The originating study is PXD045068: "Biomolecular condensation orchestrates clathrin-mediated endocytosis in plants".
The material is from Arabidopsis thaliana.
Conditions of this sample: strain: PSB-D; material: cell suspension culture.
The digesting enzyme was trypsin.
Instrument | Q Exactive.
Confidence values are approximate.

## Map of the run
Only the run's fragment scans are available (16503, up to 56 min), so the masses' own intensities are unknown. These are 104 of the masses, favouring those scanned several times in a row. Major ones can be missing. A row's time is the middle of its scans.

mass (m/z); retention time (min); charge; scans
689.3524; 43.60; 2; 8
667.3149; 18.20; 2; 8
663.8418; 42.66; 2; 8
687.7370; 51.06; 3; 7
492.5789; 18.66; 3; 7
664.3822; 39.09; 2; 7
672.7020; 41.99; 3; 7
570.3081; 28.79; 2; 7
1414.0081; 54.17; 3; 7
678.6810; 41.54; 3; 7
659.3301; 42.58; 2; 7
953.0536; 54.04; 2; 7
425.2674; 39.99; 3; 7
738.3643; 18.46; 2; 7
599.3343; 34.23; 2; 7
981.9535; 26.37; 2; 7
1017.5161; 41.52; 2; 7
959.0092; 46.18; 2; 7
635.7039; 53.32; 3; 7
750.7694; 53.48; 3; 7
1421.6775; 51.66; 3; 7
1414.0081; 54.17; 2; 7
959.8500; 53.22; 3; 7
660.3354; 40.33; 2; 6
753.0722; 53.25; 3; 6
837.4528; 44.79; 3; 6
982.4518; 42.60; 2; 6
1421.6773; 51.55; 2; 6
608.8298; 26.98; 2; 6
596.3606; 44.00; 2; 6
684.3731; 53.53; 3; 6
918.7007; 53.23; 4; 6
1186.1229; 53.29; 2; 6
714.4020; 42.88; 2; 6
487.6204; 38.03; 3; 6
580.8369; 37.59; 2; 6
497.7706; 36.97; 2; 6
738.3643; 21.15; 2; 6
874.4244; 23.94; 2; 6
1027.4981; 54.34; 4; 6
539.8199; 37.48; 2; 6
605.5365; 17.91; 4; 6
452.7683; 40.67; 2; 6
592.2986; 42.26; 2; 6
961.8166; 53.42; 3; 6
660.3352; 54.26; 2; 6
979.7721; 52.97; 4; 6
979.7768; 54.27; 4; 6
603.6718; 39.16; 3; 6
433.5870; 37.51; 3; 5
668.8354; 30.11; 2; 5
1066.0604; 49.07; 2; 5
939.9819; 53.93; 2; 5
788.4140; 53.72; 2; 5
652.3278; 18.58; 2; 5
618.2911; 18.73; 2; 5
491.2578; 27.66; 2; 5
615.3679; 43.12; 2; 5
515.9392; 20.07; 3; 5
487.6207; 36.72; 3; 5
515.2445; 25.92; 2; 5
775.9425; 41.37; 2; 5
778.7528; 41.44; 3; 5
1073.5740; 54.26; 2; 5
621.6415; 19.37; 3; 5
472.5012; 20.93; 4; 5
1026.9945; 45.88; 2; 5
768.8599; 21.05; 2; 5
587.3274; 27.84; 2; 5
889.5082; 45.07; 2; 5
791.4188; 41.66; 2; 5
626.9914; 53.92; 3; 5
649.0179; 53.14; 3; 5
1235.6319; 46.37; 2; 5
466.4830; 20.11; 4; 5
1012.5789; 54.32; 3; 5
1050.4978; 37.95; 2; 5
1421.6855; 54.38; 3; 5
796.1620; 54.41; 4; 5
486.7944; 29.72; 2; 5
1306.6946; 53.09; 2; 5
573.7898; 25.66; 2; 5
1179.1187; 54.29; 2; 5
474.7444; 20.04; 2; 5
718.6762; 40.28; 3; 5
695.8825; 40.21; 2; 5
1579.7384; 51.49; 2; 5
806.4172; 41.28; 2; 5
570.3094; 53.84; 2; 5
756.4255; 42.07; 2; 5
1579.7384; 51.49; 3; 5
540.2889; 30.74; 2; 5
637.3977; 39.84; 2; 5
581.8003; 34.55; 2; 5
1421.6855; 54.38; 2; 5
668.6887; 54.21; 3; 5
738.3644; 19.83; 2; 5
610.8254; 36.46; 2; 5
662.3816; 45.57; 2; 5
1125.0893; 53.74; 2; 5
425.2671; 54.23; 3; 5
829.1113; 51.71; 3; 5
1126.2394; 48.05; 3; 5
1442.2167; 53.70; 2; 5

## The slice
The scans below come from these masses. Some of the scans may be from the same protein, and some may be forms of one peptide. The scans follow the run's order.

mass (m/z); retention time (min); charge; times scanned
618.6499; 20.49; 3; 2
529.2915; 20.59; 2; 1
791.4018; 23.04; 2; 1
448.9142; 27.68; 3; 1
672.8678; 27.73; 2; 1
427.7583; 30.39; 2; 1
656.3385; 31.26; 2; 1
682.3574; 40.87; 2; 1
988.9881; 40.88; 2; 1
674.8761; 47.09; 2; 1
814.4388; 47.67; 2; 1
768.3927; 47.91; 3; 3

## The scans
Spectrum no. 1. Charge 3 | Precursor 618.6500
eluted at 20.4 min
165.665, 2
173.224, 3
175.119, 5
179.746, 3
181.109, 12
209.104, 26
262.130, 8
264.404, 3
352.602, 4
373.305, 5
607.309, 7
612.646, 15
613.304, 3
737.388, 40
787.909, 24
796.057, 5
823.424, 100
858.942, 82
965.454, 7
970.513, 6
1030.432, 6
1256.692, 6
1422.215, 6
Peptide call: HAATPYSRPTQNQVQR
Assignment confidence: fairly high, 90%
Labelled peaks: y(1)+ at 175.119; y(8)+ at 970.513; y(12)++ at 737.388; y(13)++ at 787.909; y(14)++ at 823.424; y(15)++ at 858.942; b(2)+ at 209.104; b(3)-H2O+ at 262.130; a(2)+ at 181.109; prec-H2O+++ at 612.646

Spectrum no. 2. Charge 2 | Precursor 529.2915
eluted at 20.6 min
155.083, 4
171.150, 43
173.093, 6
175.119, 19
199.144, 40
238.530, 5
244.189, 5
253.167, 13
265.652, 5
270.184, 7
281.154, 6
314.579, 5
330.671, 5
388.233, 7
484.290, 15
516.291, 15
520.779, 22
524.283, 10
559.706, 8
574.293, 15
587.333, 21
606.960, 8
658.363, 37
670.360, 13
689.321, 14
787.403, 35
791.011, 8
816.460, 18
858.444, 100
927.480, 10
Peptide call: IRVDGEVNR
Assignment confidence: fairly high, 90%
Labelled peaks: y(1)+ at 175.119; y(3)+ at 388.233; y(5)+ at 574.293; y(6)+ at 689.321; b(4)+ at 484.290; b(6)+ at 670.360; y(8)-NH3+ at 927.480; b(2)-NH3+ at 253.167; b(5)-NH3+ at 524.283; prec-NH3++ at 520.779
Likely co-fragmented peptide: VVAEAAQAAAR, 2+, precursor 528.79. Ions: b(2)+ at 199.144; b(3)+ at 270.184; y(5)+ at 516.291; y(7)+ at 658.363; y(8)+ at 787.403; y(9)+ at 858.444

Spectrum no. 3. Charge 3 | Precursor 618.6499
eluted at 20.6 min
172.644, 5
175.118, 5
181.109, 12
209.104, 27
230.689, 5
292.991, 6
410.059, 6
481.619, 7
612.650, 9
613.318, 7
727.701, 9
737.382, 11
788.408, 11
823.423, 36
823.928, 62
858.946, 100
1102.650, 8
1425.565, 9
The same precursor as scan 1 and at about the same time. Recurring here: scan 1's b(2)+, y(1)+, y(12)++, y(14)++ and y(15)++.
Peptide call: HAATPYSRPTQNQVQR
Assignment confidence: fairly high, 90%
Labelled peaks: y(1)+ at 175.118; y(12)++ at 737.382; y(14)++ at 823.423; y(15)++ at 858.946; b(2)+ at 209.104; a(2)+ at 181.109; prec-H2O+++ at 612.650; y(14)++ isotope at 823.928

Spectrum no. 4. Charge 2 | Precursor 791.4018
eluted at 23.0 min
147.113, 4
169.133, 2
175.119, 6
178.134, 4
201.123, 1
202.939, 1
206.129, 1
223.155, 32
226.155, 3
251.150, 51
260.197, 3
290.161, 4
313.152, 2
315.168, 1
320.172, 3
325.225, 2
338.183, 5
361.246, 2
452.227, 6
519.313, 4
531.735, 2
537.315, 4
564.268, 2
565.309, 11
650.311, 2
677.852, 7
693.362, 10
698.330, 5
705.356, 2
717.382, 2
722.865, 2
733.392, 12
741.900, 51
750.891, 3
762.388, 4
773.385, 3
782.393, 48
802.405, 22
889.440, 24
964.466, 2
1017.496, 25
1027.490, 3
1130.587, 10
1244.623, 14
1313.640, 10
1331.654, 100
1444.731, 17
Peptide call: HLSNLQSPSQSVER
Assignment confidence: high, 99%
Labelled peaks: y(1)+ at 175.119; y(6)+ at 705.356; y(7)+ at 802.405; y(8)+ at 889.440; y(9)+ at 1017.496; y(10)+ at 1130.587; y(11)+ at 1244.623; y(12)+ at 1331.654; y(13)+ at 1444.731; y(13)++ at 722.865; b(2)+ at 251.150; b(3)+ at 338.183; b(4)+ at 452.227; b(5)+ at 565.309; b(6)+ at 693.362; b(9)+ at 964.466; y(12)-H2O+ at 1313.640; b(3)-H2O+ at 320.172; b(7)-H2O+ at 762.388; a(2)+ at 223.155; a(5)+ at 537.315; prec-H2O++ at 782.393; internal LS at 201.123; internal QSP at 313.152; internal LSN at 315.168

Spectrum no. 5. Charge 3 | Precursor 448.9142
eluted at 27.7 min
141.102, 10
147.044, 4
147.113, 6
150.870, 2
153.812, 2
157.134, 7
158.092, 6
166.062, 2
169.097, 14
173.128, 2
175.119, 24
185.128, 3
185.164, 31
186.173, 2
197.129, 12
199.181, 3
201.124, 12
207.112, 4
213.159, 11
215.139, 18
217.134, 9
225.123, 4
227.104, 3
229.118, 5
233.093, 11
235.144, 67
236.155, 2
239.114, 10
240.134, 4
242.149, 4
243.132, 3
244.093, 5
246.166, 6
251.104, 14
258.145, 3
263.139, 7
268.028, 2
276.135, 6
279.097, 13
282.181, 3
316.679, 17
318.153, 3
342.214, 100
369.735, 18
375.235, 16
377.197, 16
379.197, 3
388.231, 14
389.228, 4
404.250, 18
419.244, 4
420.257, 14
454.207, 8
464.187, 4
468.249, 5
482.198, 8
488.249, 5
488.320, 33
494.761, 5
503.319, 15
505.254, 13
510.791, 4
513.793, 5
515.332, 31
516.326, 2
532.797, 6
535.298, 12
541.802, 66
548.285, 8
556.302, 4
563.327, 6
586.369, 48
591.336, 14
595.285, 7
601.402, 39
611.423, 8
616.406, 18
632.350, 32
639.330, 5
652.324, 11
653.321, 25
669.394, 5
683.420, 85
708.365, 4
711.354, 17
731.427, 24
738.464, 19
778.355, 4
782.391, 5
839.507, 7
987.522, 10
Peptide call: YVGGETHIISIR
Assignment confidence: high, 99%
Labelled peaks: y(1)+ at 175.119; y(3)+ at 375.235; y(4)+ at 488.320; y(5)+ at 601.402; y(6)+ at 738.464; y(6)++ at 369.735; y(7)+ at 839.507; y(7)++ at 420.257; y(10)++ at 541.802; y(11)++ at 591.336; b(2)+ at 263.139; y(1)-NH3+ at 158.092; y(10)-H2O++ at 532.797; a(2)+ at 235.144; internal GGE at 244.093

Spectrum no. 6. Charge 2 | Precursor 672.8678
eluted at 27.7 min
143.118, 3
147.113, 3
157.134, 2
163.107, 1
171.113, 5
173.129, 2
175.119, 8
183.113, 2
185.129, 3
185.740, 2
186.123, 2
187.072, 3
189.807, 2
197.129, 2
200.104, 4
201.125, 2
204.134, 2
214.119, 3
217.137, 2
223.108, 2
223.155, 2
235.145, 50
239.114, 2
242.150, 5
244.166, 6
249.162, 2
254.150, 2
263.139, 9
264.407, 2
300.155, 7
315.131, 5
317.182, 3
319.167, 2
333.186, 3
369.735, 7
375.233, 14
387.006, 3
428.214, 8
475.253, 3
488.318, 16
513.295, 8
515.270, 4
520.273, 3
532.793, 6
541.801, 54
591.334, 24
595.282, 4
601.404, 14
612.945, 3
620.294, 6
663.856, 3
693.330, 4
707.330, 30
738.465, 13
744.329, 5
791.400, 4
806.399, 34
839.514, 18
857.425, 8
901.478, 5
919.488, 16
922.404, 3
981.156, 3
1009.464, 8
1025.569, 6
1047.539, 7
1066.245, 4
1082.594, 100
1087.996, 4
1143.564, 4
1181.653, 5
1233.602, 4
The same neutral mass as scan 5, at another charge and at about the same time. Recurring here: scan 5's y(3)+, y(4)+, y(5)+, y(6)+, y(6)++, y(7)+, y(10)++ and y(11)++.
Peptide call: YVGGETHIISIR
Assignment confidence: high, 99%
Labelled peaks: y(1)+ at 175.119; y(3)+ at 375.233; y(4)+ at 488.318; y(5)+ at 601.404; y(6)+ at 738.465; y(6)++ at 369.735; y(7)+ at 839.514; y(9)+ at 1025.569; y(9)++ at 513.295; y(10)+ at 1082.594; y(10)++ at 541.801; y(11)+ at 1181.653; y(11)++ at 591.334; b(2)+ at 263.139; b(7)+ at 744.329; b(8)+ at 857.425; y(10)-H2O++ at 532.793; b(10)-H2O++ at 520.273; a(2)+ at 235.145; prec-H2O++ at 663.856; internal IS-CO at 173.129; internal IS-H2O at 183.113; internal GE at 187.072; internal IS at 201.125; internal VGG at 214.119; internal TH at 239.114
Likely co-fragmented peptide: LGEQLVSSAEGTR, 2+, precursor 673.85. Ions: b(2)+ at 171.113; b(3)+ at 300.155; y(3)+ at 333.186; b(4)+ at 428.214; y(7)+ at 707.330; y(8)+ at 806.399; y(9)+ at 919.488; y(10)+ at 1047.539; y(12)+ at 1233.602

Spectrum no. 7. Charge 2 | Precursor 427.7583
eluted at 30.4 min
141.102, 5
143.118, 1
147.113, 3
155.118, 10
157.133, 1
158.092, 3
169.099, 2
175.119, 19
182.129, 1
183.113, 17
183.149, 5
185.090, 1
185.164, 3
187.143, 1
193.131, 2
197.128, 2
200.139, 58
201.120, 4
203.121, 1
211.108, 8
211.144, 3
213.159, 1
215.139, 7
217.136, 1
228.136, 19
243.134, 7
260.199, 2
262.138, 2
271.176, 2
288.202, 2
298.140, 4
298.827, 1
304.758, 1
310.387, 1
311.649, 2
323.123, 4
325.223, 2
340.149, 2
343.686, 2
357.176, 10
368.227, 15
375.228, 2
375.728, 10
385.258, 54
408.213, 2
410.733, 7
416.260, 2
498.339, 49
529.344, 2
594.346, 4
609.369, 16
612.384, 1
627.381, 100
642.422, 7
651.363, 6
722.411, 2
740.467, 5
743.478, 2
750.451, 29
Peptide call: NLEIPLR
Assignment confidence: high, 99%
Labelled peaks: y(1)+ at 175.119; y(2)+ at 288.202; y(3)+ at 385.258; y(4)+ at 498.339; y(5)+ at 627.381; y(6)+ at 740.467; b(2)+ at 228.136; b(3)+ at 357.176; y(1)-NH3+ at 158.092; y(2)-NH3+ at 271.176; y(3)-NH3+ at 368.227; y(5)-H2O+ at 609.369; b(2)-NH3+ at 211.108; b(3)-NH3+ at 340.149; a(2)+ at 200.139; internal IP-CO at 183.149; internal IP at 211.144; internal LE-CO at 215.139; internal LE at 243.134

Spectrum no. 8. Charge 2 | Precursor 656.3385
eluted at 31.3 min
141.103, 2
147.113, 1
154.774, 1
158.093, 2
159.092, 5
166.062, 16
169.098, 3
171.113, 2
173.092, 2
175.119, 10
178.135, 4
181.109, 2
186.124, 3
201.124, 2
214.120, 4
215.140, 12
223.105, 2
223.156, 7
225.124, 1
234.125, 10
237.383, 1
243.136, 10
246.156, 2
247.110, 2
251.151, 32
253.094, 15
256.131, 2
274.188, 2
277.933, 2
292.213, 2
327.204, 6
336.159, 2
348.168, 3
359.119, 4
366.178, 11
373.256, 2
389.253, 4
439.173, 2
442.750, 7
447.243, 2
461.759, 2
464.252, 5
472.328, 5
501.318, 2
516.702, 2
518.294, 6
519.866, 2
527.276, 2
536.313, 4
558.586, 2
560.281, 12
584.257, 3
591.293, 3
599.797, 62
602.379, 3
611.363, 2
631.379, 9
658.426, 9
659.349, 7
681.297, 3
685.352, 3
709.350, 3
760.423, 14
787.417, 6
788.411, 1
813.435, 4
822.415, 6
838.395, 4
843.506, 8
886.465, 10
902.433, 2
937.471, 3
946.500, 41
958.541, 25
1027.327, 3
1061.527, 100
Peptide call: IHDWEIETLR
Assignment confidence: high, 99%
Labelled peaks: y(1)+ at 175.119; y(3)+ at 389.253; y(4)+ at 518.294; y(5)+ at 631.379; y(6)+ at 760.423; y(7)+ at 946.500; y(8)+ at 1061.527; y(9)++ at 599.797; b(2)+ at 251.151; b(3)+ at 366.178; b(5)+ at 681.297; y(1)-NH3+ at 158.093; b(3)-H2O+ at 348.168; b(9)-H2O++ at 560.281; a(2)+ at 223.156; internal TL at 215.140; internal EI-H2O at 225.124; internal EI at 243.136; internal HD at 253.094; internal HDW at 439.173; imm W at 159.092

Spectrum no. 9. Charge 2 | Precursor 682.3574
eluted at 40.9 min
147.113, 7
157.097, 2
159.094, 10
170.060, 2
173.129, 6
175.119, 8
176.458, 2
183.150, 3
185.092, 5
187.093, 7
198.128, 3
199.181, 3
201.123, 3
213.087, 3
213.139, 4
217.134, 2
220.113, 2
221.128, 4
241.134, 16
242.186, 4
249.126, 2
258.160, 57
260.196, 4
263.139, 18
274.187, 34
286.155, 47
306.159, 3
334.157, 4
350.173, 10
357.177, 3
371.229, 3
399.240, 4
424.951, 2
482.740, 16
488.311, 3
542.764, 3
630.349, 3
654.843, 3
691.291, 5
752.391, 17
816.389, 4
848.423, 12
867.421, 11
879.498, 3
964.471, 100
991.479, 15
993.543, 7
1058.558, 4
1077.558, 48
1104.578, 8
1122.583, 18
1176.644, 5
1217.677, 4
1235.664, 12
Peptide call: unknown

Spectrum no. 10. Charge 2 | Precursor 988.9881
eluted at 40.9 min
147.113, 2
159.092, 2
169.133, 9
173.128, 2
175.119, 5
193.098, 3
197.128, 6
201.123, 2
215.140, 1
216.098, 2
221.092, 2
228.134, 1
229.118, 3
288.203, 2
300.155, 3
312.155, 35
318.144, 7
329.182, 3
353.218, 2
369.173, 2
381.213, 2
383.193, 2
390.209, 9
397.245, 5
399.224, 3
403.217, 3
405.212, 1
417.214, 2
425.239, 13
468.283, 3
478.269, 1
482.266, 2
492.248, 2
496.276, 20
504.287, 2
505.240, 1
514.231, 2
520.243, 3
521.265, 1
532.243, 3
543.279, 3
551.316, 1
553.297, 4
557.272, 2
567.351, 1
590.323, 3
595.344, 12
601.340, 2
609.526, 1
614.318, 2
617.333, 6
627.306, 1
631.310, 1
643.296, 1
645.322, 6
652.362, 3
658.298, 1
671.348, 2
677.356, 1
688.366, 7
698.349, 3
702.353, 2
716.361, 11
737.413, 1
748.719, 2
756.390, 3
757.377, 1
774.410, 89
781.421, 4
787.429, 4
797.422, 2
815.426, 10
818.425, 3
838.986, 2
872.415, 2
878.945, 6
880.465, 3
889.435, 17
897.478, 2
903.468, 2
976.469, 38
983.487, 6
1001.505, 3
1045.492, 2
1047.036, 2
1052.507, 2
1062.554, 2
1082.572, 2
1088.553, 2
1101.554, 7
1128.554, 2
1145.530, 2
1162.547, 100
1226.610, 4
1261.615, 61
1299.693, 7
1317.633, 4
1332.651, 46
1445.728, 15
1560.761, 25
Peptide call: GYPVDLAVWSDPSSISQR
Assignment confidence: high, 99%
Labelled peaks: y(1)+ at 175.119; y(3)+ at 390.209; y(5)+ at 590.323; y(6)+ at 677.356; y(7)+ at 774.410; y(8)+ at 889.435; y(9)+ at 976.469; y(10)+ at 1162.547; y(11)+ at 1261.615; y(11)++ at 631.310; y(12)+ at 1332.651; y(13)+ at 1445.728; y(14)+ at 1560.761; y(16)++ at 878.945; b(2)+ at 221.092; b(3)+ at 318.144; b(4)+ at 417.214; b(5)+ at 532.243; b(6)+ at 645.322; b(7)+ at 716.361; b(8)+ at 815.426; b(9)+ at 1001.505; y(7)-H2O+ at 756.390; y(7)-NH3+ at 757.377; y(8)-NH3+ at 872.415; y(10)-NH3+ at 1145.530; b(5)-H2O+ at 514.231; b(6)-H2O+ at 627.306; b(7)-H2O+ at 698.349; b(8)-H2O+ at 797.422; b(9)-H2O+ at 983.487; a(2)+ at 193.098; a(7)+ at 688.366; a(8)+ at 787.429; internal PV-CO at 169.133; internal SI-CO at 173.128; internal PV at 197.128; internal SI at 201.123; internal SQ at 216.098; internal DL at 229.118; internal DLA at 300.155; internal PVD at 312.155; internal ISQ at 329.182; internal VDLA at 399.224; internal PVDL at 425.239; internal PVDLA at 496.276; internal PVDLAV at 595.344; imm W at 159.092

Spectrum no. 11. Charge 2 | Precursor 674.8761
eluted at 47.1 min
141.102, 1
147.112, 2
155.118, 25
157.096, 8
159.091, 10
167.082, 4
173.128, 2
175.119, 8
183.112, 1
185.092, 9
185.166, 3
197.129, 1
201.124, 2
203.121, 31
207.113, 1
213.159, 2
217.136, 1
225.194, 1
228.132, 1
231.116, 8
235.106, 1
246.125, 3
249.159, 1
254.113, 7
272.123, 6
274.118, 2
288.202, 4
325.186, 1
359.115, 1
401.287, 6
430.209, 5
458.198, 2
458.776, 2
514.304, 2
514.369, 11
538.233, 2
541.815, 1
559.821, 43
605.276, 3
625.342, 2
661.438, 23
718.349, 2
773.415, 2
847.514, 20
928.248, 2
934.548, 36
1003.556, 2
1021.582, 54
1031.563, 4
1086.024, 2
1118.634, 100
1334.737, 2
Peptide call: VMPSSWFLLLR
Assignment confidence: high, 99%
Labelled peaks: y(1)+ at 175.119; y(2)+ at 288.202; y(3)+ at 401.287; y(4)+ at 514.369; y(5)+ at 661.438; y(6)+ at 847.514; y(7)+ at 934.548; y(8)+ at 1021.582; y(9)+ at 1118.634; y(9)++ at 559.821; y(10)++ at 625.342; b(2)+ at 231.116; y(7)-H2O++ at 458.776; a(2)+ at 203.121; internal PS-CO at 157.096; internal PS-H2O at 167.082; internal PS at 185.092; internal SW-CO at 246.125; internal PSS-H2O at 254.113; internal PSS at 272.123; internal SW at 274.118; imm W at 159.091

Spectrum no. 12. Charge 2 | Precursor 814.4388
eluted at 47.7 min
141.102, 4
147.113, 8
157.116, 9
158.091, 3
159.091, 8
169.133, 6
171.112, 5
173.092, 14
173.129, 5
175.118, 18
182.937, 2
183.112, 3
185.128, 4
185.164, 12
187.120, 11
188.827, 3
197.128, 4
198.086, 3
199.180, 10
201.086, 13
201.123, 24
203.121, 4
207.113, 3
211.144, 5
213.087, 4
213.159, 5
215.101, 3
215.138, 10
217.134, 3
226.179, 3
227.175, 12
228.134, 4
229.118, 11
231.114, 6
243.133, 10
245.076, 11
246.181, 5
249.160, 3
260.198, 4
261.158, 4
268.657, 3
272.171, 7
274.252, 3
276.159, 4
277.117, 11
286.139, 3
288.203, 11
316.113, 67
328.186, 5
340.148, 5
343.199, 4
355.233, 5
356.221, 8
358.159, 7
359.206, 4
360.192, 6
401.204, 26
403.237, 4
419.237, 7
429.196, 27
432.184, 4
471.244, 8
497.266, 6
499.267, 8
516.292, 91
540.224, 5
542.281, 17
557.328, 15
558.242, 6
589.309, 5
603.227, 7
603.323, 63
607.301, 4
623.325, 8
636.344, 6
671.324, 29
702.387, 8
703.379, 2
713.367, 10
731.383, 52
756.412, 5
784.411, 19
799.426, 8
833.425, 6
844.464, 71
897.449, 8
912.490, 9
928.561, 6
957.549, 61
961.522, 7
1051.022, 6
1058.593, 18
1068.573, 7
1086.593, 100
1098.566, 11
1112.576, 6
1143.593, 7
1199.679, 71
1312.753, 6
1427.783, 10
Peptide call: AEDILELLQSPPFR
Assignment confidence: high, 99%
Labelled peaks: y(1)+ at 175.118; y(3)+ at 419.237; y(4)+ at 516.292; y(5)+ at 603.323; y(6)+ at 731.383; y(7)+ at 844.464; y(8)+ at 957.549; y(9)+ at 1086.593; y(10)+ at 1199.679; y(11)+ at 1312.753; y(12)+ at 1427.783; b(2)+ at 201.086; b(3)+ at 316.113; b(4)+ at 429.196; b(5)+ at 542.281; b(6)+ at 671.324; b(7)+ at 784.411; b(10)+ at 1112.576; y(1)-NH3+ at 158.091; y(4)-NH3+ at 499.267; y(6)-H2O+ at 713.367; y(9)-H2O+ at 1068.573; a(2)+ at 173.092; a(4)+ at 401.204; a(7)+ at 756.412; internal IL-CO at 199.180; internal DI-CO at 201.123; internal LE-CO at 215.138; internal IL at 227.175; internal DI at 229.118; internal LE at 243.133; internal ED at 245.076; internal EDI-H2O at 340.148; internal LLQ at 355.233; internal EDI at 358.159; internal EDIL at 471.244

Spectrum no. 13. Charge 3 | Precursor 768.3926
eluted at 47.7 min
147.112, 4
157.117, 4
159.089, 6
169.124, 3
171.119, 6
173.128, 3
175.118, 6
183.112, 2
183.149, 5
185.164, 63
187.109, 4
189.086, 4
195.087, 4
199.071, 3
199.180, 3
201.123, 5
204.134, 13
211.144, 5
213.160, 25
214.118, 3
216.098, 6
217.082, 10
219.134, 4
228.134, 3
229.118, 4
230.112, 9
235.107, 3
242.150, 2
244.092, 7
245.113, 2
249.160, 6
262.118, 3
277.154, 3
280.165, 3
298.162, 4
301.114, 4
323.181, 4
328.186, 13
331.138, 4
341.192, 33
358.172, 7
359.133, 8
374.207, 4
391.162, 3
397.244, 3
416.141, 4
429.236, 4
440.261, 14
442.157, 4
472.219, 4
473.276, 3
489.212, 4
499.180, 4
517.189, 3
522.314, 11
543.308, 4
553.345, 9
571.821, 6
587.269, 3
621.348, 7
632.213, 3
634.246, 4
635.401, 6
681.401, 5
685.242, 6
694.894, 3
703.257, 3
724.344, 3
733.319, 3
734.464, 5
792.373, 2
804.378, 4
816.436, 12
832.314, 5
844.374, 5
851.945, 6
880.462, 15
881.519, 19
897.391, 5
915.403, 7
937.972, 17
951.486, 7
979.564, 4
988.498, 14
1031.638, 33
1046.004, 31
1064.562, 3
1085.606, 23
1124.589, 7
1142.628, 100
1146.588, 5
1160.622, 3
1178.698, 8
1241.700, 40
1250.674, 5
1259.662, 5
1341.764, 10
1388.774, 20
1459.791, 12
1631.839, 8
Peptide call: no reliable match
Some peaks fit a peptide that may have been co-isolated: LVDTNGAGDAFVGGFLSQLVHGK, 3+, precursor 768.07. Ions: y(1)+ at 147.112; y(2)+ at 204.134; b(2)+ at 213.160; b(3)+ at 328.186; y(3)+ at 341.192; b(4)+ at 429.236; y(4)+ at 440.261; y(5)+ at 553.345; y(6)+ at 681.401; y(8)+ at 881.519; y(10)+ at 1085.606; y(11)+ at 1142.628; y(12)+ at 1241.700; y(13)+ at 1388.774

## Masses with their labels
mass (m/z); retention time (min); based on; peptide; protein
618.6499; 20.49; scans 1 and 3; HAATPYSRPTQNQVQR; Nucleoporin-like protein (F4K465)
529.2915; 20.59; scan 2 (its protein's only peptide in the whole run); IRVDGEVNR; MSI2 (or a close relative) (rests on one peptide)
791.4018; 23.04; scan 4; HLSNLQSPSQSVER; Nucleoporin-like protein (F4K465)
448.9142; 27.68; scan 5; YVGGETHIISIR; RAF20
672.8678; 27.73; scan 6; YVGGETHIISIR; RAF20
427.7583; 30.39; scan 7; NLEIPLR; Nucleoporin-like protein (F4K465)
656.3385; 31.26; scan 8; IHDWEIETLR; TIP41L
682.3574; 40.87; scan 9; unknown; -
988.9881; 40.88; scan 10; GYPVDLAVWSDPSSISQR; TIP41L
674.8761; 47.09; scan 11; VMPSSWFLLLR; TIP41L
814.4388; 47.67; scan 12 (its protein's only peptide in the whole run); AEDILELLQSPPFR; RPN13 (rests on one peptide)
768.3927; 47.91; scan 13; unknown; -

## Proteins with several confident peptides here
- Scans 1, 3, 4 and 7: 3 peptides of Nucleoporin-like protein (At5g20200, F4K465). These scans cover residues 36-51, 198-204 and 360-373 of its 762 residues.
- Scans 8, 10 and 11: 3 peptides of TIP41-like protein (TIP41L, Q8VXY4). These scans cover residues 27-36, 199-209 and 256-273 of its 290 residues.